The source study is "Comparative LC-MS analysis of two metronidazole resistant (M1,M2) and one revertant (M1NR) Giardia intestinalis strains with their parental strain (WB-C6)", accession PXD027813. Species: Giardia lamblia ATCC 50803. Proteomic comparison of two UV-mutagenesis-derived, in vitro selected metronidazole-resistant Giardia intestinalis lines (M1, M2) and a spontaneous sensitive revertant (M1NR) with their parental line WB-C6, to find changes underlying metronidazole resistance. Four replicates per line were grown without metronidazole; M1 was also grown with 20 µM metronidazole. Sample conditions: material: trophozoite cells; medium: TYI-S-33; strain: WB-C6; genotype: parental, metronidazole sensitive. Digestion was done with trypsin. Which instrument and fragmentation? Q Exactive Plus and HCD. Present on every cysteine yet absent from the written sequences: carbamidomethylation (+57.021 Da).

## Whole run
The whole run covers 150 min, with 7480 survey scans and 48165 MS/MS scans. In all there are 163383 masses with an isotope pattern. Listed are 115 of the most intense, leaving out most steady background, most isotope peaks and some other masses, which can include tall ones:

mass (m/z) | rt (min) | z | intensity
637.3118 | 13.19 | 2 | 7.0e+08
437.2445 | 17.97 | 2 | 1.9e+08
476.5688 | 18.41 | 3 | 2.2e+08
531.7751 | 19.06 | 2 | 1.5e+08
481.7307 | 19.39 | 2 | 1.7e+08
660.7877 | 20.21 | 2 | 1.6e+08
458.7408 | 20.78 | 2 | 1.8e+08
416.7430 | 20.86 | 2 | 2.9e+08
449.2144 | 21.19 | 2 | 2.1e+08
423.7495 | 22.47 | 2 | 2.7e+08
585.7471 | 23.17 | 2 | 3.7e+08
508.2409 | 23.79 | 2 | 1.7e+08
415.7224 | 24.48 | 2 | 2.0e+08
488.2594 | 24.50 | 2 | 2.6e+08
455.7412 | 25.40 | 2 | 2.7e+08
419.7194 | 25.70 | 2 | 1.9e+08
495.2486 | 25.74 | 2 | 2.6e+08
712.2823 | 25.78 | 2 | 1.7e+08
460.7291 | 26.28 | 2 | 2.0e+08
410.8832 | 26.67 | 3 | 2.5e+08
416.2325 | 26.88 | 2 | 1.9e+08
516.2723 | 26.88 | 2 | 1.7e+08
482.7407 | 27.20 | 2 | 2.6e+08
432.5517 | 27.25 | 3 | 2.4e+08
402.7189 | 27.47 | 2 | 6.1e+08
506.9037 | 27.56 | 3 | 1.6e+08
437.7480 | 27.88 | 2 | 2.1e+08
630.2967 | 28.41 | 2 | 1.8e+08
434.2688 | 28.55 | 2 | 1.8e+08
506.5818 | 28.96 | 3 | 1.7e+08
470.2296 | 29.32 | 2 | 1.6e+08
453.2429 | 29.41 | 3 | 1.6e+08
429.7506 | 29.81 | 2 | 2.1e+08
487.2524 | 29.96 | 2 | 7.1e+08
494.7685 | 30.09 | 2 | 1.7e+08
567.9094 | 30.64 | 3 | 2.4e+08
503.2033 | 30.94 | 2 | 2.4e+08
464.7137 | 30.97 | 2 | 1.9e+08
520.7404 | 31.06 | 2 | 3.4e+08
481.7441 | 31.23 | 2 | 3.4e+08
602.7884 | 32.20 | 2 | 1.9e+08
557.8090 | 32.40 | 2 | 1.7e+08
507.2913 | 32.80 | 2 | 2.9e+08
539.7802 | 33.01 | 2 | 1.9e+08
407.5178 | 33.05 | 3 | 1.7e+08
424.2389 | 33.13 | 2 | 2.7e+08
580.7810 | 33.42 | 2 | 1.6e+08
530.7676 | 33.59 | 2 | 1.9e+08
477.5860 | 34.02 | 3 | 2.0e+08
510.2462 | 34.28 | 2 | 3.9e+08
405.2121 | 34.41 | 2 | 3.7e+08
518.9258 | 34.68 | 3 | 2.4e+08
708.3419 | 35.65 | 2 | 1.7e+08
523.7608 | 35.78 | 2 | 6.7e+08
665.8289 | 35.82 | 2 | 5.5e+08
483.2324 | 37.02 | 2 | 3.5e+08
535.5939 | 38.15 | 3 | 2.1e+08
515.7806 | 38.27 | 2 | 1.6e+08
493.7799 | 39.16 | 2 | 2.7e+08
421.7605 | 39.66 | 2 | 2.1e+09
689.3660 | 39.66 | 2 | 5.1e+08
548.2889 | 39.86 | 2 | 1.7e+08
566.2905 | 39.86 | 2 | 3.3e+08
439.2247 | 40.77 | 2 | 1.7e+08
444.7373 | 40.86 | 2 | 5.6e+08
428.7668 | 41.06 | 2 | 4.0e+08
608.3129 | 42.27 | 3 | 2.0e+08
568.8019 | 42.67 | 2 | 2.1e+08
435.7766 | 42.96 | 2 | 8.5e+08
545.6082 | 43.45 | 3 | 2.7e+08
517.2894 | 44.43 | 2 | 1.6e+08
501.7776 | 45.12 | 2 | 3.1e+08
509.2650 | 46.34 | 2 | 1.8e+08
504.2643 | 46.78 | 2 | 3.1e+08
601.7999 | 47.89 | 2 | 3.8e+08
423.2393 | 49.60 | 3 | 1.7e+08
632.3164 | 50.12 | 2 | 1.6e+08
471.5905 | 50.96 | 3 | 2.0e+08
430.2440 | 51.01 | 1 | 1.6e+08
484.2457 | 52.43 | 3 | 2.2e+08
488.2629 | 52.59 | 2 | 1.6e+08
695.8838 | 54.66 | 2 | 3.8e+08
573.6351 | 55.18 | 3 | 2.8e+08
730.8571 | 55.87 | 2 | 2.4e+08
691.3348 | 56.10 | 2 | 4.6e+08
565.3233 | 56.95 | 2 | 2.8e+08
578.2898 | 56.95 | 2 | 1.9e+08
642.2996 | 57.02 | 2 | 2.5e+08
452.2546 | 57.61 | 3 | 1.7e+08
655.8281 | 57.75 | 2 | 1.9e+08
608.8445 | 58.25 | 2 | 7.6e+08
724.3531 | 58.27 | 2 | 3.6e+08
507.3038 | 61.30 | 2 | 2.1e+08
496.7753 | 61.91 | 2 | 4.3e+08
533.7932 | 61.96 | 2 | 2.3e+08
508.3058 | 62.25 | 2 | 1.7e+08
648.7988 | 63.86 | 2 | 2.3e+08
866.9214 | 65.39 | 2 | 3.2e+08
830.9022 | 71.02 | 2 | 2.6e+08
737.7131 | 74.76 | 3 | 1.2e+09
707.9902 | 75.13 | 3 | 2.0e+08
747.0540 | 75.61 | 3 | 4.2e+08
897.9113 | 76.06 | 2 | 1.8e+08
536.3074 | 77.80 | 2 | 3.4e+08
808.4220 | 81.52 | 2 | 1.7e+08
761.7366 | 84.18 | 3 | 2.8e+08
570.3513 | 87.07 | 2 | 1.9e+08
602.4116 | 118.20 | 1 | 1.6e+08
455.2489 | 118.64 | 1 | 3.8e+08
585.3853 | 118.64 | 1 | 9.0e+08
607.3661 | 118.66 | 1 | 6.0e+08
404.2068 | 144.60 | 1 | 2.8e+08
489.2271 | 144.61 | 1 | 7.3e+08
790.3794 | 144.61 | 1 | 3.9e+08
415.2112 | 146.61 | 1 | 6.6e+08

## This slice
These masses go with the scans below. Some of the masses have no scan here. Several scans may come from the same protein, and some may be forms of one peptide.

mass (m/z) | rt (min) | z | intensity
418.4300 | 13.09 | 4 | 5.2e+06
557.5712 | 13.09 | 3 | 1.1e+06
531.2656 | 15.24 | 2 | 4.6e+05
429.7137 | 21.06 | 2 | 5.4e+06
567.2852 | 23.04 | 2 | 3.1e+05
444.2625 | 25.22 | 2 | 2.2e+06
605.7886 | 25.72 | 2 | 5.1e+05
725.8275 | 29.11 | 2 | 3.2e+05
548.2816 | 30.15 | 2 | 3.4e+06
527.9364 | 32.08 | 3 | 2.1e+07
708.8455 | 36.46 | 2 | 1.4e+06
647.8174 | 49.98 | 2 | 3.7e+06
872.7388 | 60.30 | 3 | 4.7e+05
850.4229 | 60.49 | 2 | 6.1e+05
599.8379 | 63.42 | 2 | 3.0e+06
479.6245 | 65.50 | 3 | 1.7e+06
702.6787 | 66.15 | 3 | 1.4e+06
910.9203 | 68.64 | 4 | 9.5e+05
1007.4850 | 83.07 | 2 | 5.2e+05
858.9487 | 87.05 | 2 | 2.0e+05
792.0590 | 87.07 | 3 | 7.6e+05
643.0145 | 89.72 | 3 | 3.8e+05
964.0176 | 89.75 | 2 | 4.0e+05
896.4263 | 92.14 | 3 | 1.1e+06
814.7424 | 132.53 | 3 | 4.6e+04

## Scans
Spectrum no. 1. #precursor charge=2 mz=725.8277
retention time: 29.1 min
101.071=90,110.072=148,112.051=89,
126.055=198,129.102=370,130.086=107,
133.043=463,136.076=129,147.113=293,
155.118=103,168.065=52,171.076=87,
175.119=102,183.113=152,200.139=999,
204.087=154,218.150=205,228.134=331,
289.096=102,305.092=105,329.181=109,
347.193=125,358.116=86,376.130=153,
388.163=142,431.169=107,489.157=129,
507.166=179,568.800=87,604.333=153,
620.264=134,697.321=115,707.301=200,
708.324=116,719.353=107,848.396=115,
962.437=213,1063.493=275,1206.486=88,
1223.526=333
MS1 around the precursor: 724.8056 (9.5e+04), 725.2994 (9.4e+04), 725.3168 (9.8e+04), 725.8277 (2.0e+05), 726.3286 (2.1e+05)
Fragment ions: 129.102 y1-18; 130.086 y1-17; 133.043 C(cam) immonium; 147.113 y1; 200.139 a2; 218.150 y2; 228.134 b2; 329.181 y3-18; 347.193 y3; 358.116 CTN-18 internal; 376.130 CTN internal; 388.163 b3; 604.333 y6; 719.353 y7; 848.396 y8; 962.437 y9; 1063.493 y10; 1206.486 y11-17; 1223.526 y11
Leading candidate: NLCTNEDGTVEAK
Match confidence: secure
Next best: none

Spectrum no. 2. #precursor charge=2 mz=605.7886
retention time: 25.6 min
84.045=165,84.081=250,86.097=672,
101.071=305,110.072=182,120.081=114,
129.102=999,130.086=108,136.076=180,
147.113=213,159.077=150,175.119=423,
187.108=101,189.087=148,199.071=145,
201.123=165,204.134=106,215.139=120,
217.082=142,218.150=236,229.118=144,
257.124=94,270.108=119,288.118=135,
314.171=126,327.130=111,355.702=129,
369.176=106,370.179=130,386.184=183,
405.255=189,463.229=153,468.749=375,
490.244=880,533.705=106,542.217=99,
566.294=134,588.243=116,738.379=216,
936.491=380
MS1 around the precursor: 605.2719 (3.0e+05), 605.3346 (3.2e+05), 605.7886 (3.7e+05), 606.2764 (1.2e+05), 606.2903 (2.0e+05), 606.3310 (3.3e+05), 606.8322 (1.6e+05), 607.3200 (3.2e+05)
Fragment ions: 84.045 Q-17 immonium; 84.081 K-17 immonium; 101.071 Q immonium; 120.081 F immonium; 129.102 y1-18; 130.086 y1-17; 147.113 y1; 187.108 y2-17; 189.087 a2; 199.071 b2-18; 204.134 y2; 217.082 b2; 327.130 b3-18; 566.294 y6; 738.379 y8
Leading candidate: DTQQTASFGAGK
Match confidence: probable
Next best: none

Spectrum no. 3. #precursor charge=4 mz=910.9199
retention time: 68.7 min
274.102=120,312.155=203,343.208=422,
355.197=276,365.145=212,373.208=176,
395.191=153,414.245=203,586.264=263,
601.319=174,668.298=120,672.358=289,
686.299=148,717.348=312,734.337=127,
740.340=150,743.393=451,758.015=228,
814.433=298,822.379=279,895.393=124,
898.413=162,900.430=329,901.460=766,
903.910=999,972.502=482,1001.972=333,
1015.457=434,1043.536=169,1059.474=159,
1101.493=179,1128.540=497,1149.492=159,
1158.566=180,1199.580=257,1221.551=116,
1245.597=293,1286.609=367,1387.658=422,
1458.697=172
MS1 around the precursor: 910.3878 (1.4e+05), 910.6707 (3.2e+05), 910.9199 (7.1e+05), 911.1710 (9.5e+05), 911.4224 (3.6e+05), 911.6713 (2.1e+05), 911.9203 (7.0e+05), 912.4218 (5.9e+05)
Fragment ions: no assignments
Leading candidate: none found

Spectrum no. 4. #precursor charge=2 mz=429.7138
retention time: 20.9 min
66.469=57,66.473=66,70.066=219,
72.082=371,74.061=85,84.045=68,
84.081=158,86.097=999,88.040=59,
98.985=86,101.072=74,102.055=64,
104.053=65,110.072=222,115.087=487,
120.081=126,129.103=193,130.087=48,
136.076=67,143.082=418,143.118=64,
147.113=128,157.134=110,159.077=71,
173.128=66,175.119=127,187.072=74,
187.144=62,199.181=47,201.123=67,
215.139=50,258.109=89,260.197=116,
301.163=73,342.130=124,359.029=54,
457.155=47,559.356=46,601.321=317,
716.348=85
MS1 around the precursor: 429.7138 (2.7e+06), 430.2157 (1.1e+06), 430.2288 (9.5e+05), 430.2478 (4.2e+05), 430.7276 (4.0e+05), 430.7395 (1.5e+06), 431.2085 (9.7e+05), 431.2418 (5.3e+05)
Fragment ions: 70.066 P immonium; 84.045 E-18 immonium; 84.081 K-17 immonium; 86.097 L/I immonium; 88.040 D immonium; 102.055 E immonium; 115.087 a2; 129.103 y1-18; 130.087 y1-17; 143.082 b2; 147.113 y1; 159.077 AD-28 internal; 187.072 AD internal; 258.109 b3; 260.197 y2; 301.163 y5^2; 342.130 DPE internal; 457.155 DPED internal; 601.321 y5; 716.348 y6
Leading candidate: AADPEDLK
Match confidence: secure
Next best: none

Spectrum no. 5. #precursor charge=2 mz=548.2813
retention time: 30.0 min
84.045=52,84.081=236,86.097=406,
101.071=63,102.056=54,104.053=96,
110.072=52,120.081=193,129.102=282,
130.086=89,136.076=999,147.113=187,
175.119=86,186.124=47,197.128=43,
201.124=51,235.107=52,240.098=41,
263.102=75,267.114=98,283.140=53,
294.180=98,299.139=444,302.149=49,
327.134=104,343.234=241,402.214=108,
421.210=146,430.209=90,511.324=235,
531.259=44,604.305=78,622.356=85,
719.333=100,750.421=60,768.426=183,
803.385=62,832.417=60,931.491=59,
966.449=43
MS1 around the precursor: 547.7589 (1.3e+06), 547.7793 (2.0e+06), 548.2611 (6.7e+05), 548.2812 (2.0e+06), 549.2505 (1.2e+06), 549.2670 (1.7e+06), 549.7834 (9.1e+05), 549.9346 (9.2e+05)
Fragment ions: 84.045 E-18 immonium; 84.081 K-17 immonium; 101.071 Q immonium; 102.056 E immonium; 129.102 y1-18; 130.086 y1-17; 136.076 Y immonium; 147.113 y1; 197.128 PV internal; 299.139 a2; 327.134 b2; 343.234 y3; 511.324 y5; 622.356 y6-17; 750.421 y7-18; 768.426 y7; 931.491 y8
Leading candidate: YYEQPAPVK selected as M+1
Match confidence: secure
Next best: none

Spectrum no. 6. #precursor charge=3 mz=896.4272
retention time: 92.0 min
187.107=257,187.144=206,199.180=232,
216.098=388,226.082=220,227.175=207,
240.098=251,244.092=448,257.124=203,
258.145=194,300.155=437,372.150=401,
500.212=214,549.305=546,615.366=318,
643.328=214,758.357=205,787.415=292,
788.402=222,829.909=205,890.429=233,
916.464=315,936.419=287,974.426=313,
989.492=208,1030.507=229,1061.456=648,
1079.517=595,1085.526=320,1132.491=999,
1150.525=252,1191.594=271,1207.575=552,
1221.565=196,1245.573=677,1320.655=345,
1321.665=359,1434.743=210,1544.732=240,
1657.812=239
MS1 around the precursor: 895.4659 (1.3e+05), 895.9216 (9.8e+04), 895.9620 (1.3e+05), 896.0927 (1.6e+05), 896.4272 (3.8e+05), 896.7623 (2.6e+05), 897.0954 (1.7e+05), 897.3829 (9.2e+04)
Fragment ions: 187.107 SV internal; 199.180 LL-28 internal; 216.098 a2; 226.082 b2-18; 227.175 LL internal; 244.092 b2; 257.124 QQ internal; 300.155 LDA internal; 372.150 b3; 500.212 b4; 643.328 y5; 758.357 y6; 890.429 precursor-17^3; 974.426 y8; 1061.456 y9; 1085.526 y20-17^2; 1132.491 y10; 1245.573 y11; 1544.732 y14; 1657.812 y15
Leading candidate: NEQQQSQSVLDALLASSEDHEMVK selected as M+1
Match confidence: probable
Next best: none

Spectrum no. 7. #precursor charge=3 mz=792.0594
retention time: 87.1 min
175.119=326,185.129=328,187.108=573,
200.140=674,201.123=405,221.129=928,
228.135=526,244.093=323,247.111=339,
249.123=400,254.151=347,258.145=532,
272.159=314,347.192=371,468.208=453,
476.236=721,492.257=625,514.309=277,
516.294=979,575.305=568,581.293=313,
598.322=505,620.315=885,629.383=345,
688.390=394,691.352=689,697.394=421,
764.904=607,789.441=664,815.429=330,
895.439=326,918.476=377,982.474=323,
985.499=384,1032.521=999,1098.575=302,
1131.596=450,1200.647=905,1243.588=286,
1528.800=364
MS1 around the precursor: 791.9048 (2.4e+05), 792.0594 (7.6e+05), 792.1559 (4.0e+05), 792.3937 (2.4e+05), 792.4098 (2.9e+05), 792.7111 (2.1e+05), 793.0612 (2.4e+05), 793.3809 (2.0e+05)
Fragment ions: 258.145 y2-18; 347.192 y3; 468.208 b4-17; 476.236 y4; 575.305 y5; 581.293 b5-17; 598.322 b5; 688.390 y6; 697.394 b6; 789.441 y7; 918.476 y8; 985.499 b9; 1032.521 y9; 1131.596 y10; 1243.588 b11
Leading candidate: QLQDIVSNSEEVNETLVEAEK
Match confidence: secure
Next best: none

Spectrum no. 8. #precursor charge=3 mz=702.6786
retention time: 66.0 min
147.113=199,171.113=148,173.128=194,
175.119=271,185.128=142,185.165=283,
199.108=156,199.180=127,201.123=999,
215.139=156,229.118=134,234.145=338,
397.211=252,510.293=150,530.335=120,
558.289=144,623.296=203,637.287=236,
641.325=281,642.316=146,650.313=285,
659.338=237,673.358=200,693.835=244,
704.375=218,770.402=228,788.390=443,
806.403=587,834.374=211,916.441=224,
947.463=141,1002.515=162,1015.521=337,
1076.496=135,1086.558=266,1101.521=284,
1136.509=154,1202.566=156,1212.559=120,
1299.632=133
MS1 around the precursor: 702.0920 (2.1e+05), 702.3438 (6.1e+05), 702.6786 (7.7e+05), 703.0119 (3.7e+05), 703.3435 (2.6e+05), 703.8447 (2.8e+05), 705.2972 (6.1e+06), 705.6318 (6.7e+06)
Fragment ions: 147.113 y1; 173.128 SI-28 internal; 199.108 y3^2; 201.123 SI internal; 215.139 IT internal; 234.145 y2; 397.211 y3; 510.293 y4; 558.289 b5; 641.325 b6-18; 642.316 b6-17; 650.313 y11^2; 659.338 b6; 673.358 y5; 788.390 y6; 806.403 b7; 916.441 y7; 1101.521 y9; 1202.566 y10; 1299.632 y11
Leading candidate: KNDSITFPTGQQDYLYSK selected as M+1
Match confidence: secure
Next best: none

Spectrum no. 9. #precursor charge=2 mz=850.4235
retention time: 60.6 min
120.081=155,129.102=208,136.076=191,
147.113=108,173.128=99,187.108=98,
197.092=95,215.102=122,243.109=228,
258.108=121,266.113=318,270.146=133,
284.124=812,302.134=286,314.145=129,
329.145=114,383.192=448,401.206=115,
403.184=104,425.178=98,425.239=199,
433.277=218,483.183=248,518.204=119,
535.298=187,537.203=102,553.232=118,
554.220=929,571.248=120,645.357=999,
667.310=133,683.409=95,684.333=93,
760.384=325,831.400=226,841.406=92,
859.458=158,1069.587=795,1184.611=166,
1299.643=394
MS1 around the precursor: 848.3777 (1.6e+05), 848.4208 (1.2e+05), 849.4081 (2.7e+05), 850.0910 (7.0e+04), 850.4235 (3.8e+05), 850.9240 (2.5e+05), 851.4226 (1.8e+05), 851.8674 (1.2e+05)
Fragment ions: 129.102 y1-18; 147.113 y1; 187.108 a2; 197.092 b2-18; 215.102 b2; 284.124 b3-18; 302.134 b3; 383.192 b4-18; 401.206 b4; 403.184 TSVD internal; 425.239 DPLV internal; 433.277 y4; 535.298 y10^2; 645.357 y6; 760.384 y7; 859.458 y8; 1069.587 y10; 1184.611 y11; 1299.643 y12
Leading candidate: [Acetyl]-ATSVDDPLVDPDTGKK
Match confidence: secure
Next best: none

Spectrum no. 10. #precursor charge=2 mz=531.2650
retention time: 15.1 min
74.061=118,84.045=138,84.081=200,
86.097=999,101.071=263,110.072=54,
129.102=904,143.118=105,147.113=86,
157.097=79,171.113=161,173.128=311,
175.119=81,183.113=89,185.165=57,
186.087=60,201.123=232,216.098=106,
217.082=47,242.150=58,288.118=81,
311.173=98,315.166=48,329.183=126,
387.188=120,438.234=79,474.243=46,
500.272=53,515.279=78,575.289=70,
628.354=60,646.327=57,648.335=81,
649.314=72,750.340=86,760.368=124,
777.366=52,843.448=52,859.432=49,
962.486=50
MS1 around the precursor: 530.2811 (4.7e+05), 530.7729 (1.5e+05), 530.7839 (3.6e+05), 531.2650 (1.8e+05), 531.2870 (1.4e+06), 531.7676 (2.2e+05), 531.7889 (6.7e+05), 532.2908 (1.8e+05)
Fragment ions: 74.061 a1; 84.045 E-18 immonium; 86.097 L/I immonium; 175.119 y1; 311.173 b3-18; 315.166 INS internal; 329.183 b3; 646.327 y5
Leading candidate: TINSENVER
Match confidence: outside chance
Next best: none

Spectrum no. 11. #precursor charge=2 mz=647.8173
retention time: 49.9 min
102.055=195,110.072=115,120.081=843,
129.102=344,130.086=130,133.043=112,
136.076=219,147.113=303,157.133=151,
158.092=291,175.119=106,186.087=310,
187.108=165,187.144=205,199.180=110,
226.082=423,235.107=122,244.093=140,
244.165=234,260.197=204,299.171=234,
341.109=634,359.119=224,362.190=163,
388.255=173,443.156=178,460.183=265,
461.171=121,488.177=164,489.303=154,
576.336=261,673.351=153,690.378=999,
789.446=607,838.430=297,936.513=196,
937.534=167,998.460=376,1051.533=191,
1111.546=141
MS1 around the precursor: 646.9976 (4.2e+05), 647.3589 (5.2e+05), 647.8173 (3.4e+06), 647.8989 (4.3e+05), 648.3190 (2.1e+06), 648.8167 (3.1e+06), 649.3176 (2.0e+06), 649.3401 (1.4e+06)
Fragment ions: 102.055 a1; 120.081 F immonium; 129.102 y1-18; 130.086 y1-17; 147.113 y1; 226.082 b2-18; 244.093 b2; 260.197 y2; 341.109 b3-18; 359.119 b3; 388.255 y4; 488.177 b4-18; 489.303 y5; 576.336 y6; 673.351 y7-17; 690.378 y7; 789.446 y8; 936.513 y9; 1051.533 y10
Leading candidate: ENDFVNSTGALK
Match confidence: secure
Next best: none

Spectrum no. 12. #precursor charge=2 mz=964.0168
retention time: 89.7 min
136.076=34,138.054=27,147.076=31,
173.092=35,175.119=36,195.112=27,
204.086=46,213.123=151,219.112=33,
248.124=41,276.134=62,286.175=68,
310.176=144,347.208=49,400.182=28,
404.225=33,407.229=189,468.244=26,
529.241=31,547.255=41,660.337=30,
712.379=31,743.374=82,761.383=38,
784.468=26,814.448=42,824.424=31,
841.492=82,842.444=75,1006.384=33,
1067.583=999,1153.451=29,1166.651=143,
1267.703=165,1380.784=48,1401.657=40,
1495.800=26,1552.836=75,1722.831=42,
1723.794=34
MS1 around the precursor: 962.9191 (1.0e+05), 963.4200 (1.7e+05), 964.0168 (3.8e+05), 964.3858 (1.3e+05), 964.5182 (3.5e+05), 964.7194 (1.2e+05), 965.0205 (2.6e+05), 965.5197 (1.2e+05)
Fragment ions: 173.092 AT internal; 175.119 y1; 219.112 b2; 276.134 b3; 286.175 LAT internal; 404.225 y4; 529.241 b6-18; 547.255 b6; 660.337 b7; 743.374 b8-18; 761.383 b8; 784.468 y8; 841.492 y9; 842.444 b9-18; 1067.583 y11; 1166.651 y12; 1267.703 y13; 1380.784 y14; 1495.800 y15; 1552.836 y16
Leading candidate: FAGVGDLTVPEGPVLATAGR
Match confidence: secure
Next best: none

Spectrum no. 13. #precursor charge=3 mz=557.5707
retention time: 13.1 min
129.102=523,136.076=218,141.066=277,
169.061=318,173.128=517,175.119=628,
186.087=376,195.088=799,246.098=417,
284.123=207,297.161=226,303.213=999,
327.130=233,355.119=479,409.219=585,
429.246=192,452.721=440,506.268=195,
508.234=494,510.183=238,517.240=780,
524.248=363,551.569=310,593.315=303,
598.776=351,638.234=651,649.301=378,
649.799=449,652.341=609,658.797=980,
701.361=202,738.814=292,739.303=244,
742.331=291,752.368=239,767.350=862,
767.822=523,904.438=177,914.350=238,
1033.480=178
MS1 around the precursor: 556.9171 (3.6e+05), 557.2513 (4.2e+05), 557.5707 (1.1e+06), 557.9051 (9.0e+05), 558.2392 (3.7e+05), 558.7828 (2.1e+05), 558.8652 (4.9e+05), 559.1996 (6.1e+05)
Fragment ions: 175.119 y1; 195.088 b2; 284.123 PAD internal; 355.119 b3; 409.219 y3; 452.721 y7^2; 508.234 y8-18^2; 510.183 b9^2; 517.240 y8^2; 524.248 y4; 551.569 precursor-18^3; 638.234 b6; 649.799 y11-18^2; 652.341 y5; 658.797 y11^2; 738.814 y12^2; 1033.480 y8
Leading candidate: HGCPADEHDKDFSR
Match confidence: secure
Next best: none

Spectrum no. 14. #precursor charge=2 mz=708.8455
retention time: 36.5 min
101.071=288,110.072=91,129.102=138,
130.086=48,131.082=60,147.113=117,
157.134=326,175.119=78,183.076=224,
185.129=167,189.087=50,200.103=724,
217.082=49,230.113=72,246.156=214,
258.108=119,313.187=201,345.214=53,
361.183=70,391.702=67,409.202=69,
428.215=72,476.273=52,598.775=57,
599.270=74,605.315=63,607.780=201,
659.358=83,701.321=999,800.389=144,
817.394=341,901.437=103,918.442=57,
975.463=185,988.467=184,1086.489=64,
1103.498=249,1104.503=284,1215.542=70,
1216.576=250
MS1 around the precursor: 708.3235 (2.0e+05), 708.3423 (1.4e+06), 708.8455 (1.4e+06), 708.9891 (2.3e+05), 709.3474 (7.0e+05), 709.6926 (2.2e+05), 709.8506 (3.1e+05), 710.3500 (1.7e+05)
Fragment ions: 101.071 Q immonium; 129.102 y1-18; 130.086 y1-17; 147.113 y1; 157.134 a2; 185.129 b2; 313.187 b3; 409.202 y7^2; 476.273 y4; 605.315 y5; 607.780 y11-18^2; 817.394 y7; 918.442 y8; 975.463 y9; 1086.489 y10-18; 1104.503 y10; 1215.542 y11-17
Leading candidate: AIQEGTPDESIEK
Match confidence: secure
Next best: none
Further peaks fit a co-eluting peptide: AQLDSTVPQDDAR/2 at m/z 708.34, with 175.119 y1; 200.103 b2; 246.156 y2; 361.183 y3; 428.215 b4; 701.321 y6; 800.389 y7; 901.437 y8; 988.467 y9; 1103.498 y10; 1216.576 y11

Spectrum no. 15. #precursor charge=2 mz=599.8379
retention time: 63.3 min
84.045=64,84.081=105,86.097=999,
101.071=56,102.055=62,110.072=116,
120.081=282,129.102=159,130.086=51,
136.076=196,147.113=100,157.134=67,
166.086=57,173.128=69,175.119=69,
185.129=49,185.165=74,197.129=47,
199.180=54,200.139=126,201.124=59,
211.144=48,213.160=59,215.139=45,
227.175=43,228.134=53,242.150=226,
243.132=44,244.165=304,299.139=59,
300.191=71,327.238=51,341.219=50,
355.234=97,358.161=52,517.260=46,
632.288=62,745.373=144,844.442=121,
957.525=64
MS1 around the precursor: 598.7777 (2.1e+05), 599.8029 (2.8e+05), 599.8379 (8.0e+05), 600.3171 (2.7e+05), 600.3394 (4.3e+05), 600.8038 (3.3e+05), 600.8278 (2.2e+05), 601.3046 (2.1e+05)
Fragment ions: 84.081 K-17 immonium; 86.097 L/I immonium; 101.071 a2; 129.102 y1-18; 130.086 y1-17; 147.113 y1; 185.165 LV-28 internal; 199.180 IL-28 internal; 213.160 LV internal; 227.175 IL internal; 242.150 b3; 244.165 y2; 327.238 a4; 355.234 b4; 517.260 y5; 632.288 y6; 745.373 y7; 844.442 y8; 957.525 y9
Leading candidate: AGILVLDASDPK
Match confidence: secure
Next best: none

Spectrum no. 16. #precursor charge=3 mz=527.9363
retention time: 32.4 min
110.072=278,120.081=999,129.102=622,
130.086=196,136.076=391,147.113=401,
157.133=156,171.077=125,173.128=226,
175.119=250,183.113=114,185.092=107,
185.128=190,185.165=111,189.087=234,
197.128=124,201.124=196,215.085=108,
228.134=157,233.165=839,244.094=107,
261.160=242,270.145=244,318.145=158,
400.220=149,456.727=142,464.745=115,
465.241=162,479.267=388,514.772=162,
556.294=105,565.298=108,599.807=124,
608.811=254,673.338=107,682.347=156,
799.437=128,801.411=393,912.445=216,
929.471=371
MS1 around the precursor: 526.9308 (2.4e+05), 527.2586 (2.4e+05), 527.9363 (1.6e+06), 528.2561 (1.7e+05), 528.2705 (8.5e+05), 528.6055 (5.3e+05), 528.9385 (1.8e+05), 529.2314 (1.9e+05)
Fragment ions: no assignments
Leading candidate: unknown

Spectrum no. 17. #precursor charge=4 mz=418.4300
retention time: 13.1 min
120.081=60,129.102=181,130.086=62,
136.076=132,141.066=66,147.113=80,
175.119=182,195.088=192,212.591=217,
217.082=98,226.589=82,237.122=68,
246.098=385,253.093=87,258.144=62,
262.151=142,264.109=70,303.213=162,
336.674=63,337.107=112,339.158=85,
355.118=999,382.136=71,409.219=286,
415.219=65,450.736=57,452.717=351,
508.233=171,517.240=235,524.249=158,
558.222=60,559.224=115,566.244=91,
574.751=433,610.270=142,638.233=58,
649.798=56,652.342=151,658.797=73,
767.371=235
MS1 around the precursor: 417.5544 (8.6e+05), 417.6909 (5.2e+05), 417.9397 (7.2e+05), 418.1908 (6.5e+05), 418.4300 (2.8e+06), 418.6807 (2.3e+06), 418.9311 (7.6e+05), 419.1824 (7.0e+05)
The same neutral mass as scan 13, at another charge and at about the same time. The peaks in common include that scan's b6, y1, y3, y4, y5, y7^2, y8^2 and y11^2.
Fragment ions: 120.081 F immonium; 175.119 y1; 195.088 b2; 226.589 b4^2; 253.093 HD internal; 262.151 y2; 337.107 b3-18; 355.118 b3; 382.136 DEH internal; 409.219 y3; 452.717 y7^2; 508.233 y8-18^2; 517.240 y8^2; 524.249 y4; 566.244 y9-17^2; 574.751 y9^2; 610.270 y10^2; 638.233 b6; 649.798 y11-18^2; 652.342 y5; 658.797 y11^2; 767.371 y6
Leading candidate: HGCPADEHDKDFSR
Match confidence: secure
Next best: none

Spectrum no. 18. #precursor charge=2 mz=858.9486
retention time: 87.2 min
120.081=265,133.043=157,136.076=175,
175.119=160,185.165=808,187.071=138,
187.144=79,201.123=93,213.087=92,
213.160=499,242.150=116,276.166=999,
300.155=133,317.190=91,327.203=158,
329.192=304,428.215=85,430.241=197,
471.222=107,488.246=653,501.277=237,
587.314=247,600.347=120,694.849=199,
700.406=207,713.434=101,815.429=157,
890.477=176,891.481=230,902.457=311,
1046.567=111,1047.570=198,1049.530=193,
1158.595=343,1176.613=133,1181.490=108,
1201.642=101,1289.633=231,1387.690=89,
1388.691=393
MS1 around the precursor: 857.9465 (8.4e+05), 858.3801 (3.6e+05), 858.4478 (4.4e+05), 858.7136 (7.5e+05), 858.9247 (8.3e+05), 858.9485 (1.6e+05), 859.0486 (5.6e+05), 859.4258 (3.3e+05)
Fragment ions: no assignments
Leading candidate: unidentified

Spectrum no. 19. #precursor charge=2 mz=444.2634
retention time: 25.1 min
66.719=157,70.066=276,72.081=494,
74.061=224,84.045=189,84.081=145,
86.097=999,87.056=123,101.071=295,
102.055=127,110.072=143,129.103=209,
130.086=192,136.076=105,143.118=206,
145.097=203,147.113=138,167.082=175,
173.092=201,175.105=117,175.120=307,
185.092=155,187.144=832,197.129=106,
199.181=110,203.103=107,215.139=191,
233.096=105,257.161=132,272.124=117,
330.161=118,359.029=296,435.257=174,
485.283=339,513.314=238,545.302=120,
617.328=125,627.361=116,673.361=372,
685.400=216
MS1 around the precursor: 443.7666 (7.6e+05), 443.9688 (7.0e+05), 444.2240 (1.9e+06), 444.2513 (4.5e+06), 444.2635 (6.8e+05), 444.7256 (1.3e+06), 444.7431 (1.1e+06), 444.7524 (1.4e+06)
Fragment ions: no assignments
Leading candidate: not identified

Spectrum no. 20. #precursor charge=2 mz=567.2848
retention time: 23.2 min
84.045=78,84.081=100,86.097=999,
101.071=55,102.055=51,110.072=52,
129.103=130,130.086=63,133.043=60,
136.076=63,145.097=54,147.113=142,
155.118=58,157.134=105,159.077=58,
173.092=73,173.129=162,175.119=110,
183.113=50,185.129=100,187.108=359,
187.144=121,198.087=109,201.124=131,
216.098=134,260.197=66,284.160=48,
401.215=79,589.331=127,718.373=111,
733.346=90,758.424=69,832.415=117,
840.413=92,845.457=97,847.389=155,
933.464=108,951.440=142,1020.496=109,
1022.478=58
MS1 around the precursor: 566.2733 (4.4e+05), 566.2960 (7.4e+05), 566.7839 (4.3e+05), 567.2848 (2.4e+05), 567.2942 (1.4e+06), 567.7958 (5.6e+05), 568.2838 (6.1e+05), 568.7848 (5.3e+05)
Fragment ions: 84.045 E-18 immonium; 86.097 L/I immonium; 102.055 E immonium; 145.097 a2; 173.092 b2; 175.119 y1; 733.346 y6; 847.389 y7
Leading candidate: ATINSENVER selected as M+1
Match confidence: favoured
Next best: none

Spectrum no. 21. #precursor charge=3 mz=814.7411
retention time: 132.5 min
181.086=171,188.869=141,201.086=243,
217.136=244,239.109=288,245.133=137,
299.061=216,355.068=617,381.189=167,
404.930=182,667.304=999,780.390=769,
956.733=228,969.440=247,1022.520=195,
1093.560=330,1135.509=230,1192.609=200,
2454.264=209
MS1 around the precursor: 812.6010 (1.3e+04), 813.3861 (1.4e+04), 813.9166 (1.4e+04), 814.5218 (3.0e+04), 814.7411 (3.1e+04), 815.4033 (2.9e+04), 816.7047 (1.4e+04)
Fragment ions: 201.086 EA internal; 217.136 a2; 245.133 b2; 667.304 y5; 780.390 y6; 1022.520 y8; 1093.560 y9; 1135.509 b11; 1192.609 y10
Leading candidate: LMEAAFAGNTELVAELLEEYAR selected as M+2
Match confidence: probable
Next best: none

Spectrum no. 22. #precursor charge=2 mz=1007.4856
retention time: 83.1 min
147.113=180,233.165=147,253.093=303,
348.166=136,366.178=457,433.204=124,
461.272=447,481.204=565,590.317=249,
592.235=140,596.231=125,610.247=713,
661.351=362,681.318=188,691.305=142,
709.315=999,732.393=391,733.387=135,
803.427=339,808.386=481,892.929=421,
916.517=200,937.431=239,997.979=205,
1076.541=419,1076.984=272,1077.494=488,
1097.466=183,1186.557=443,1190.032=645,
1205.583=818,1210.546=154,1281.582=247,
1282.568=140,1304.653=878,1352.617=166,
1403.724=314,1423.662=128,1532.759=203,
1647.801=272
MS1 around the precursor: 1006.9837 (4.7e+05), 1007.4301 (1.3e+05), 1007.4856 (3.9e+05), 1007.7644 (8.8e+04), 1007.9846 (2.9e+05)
Fragment ions: no assignments
Leading candidate: none found

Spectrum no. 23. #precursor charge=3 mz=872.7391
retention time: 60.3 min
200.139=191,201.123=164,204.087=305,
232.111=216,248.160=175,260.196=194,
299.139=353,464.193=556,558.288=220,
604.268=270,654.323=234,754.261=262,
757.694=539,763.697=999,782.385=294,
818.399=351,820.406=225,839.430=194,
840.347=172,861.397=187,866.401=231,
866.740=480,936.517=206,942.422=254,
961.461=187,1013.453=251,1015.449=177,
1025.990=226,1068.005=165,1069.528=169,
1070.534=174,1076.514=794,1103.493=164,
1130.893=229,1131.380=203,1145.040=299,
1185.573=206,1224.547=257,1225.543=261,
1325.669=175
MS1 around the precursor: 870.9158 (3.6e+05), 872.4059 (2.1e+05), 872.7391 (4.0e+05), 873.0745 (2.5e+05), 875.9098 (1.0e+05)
Fragment ions: 260.196 y2; 299.139 a2; 464.193 b3; 763.697 y20^3; 839.430 y15^2; 840.347 b13^2; 866.401 precursor-18^3; 866.740 precursor-17^3; 936.517 y9; 961.461 y17^2; 1025.990 y18^2; 1068.005 y19-17^2; 1076.514 y19^2; 1145.040 y20^2
Leading candidate: YYHTEEDNLRENDFVNSTGALK selected as M+1
Match confidence: probable
Next best: none

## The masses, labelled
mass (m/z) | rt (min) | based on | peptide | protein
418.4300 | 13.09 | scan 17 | HGCPADEHDKDFSR | Uncharacterized protein (A8B7W2)
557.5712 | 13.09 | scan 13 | HGCPADEHDKDFSR | Uncharacterized protein (A8B7W2)
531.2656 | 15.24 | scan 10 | TINSENVER (only a guess) | Chaperone protein DnaJ subfamily C (A8BQ93), if the peptide is right
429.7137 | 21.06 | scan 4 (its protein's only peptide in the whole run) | AADPEDLK | Ankyrin repeat protein 1 (A8BL12) (rests on one peptide)
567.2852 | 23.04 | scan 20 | ATINSENVER selected as M+1 (uncertain) | Chaperone protein DnaJ subfamily C (A8BQ93), if the peptide is right
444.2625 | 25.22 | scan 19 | unknown | -
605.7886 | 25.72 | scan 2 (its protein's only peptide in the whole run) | DTQQTASFGAGK | Glucoamylase S1/S2 (A8B6E1) (rests on one peptide)
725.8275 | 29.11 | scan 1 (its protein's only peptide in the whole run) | NLCTNEDGTVEAK | Uncharacterized protein (A8B274) (rests on one peptide)
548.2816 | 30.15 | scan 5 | YYEQPAPVK selected as M+1 | Uncharacterized protein (A8B7W2)
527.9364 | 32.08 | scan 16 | unknown | -
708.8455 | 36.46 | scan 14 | AIQEGTPDESIEK | Chaperone protein DnaJ subfamily C (A8BQ93)
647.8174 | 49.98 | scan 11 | ENDFVNSTGALK | Uncharacterized protein (A8B7W2)
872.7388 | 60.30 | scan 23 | YYHTEEDNLRENDFVNSTGALK selected as M+1 | Uncharacterized protein (A8B7W2)
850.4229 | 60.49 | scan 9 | [Acetyl]-ATSVDDPLVDPDTGKK | Chaperone protein DnaJ subfamily C (A8BQ93)
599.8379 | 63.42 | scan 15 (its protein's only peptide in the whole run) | AGILVLDASDPK | Serine-threonine kinase receptor-associated protein (A8BRM0) (rests on one peptide)
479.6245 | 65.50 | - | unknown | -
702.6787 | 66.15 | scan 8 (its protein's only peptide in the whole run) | KNDSITFPTGQQDYLYSK selected as M+1 | Ankyrin repeat protein 1 (A8BL12) (rests on one peptide)
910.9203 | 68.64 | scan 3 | unknown | -
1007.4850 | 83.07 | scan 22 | unknown | -
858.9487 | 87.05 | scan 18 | unknown | -
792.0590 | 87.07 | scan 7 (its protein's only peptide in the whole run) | QLQDIVSNSEEVNETLVEAEK | Uncharacterized protein (D3KI24) (rests on one peptide)
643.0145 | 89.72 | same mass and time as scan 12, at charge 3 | FAGVGDLTVPEGPVLATAGR | Uncharacterized protein (A8B7W2)
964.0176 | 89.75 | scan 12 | FAGVGDLTVPEGPVLATAGR | Uncharacterized protein (A8B7W2)
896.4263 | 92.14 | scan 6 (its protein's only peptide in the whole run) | NEQQQSQSVLDALLASSEDHEMVK selected as M+1 | Ankyrin repeat protein 1 (A8BL12) (rests on one peptide)
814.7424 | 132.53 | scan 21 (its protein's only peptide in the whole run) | LMEAAFAGNTELVAELLEEYAR selected as M+2 | Ankyrin repeat protein 1 (A8BL12) (rests on one peptide)

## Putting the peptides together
- Scans 4, 6, 8 and 21: 4 peptides of Ankyrin repeat protein 1 (GL50803_0016435, A8BL12). These scans cover residues 5-26, 229-246, 361-384 and 624-631 of its 695 residues.
- Scans 5, 11, 12, 13, 17 and 23: 5 peptides of Uncharacterized protein (GL50803_003934, A8B7W2). These scans cover residues 3-24, 37-50, 59-67 and 90-109 of its 197 residues.
- Scans 9 and 14: 2 peptides of Chaperone protein DnaJ subfamily C (GL50803_0016406, A8BQ93). These scans cover residues 2-17 and 432-444 of its 486 residues. Scans 10 and 20 may belong here too.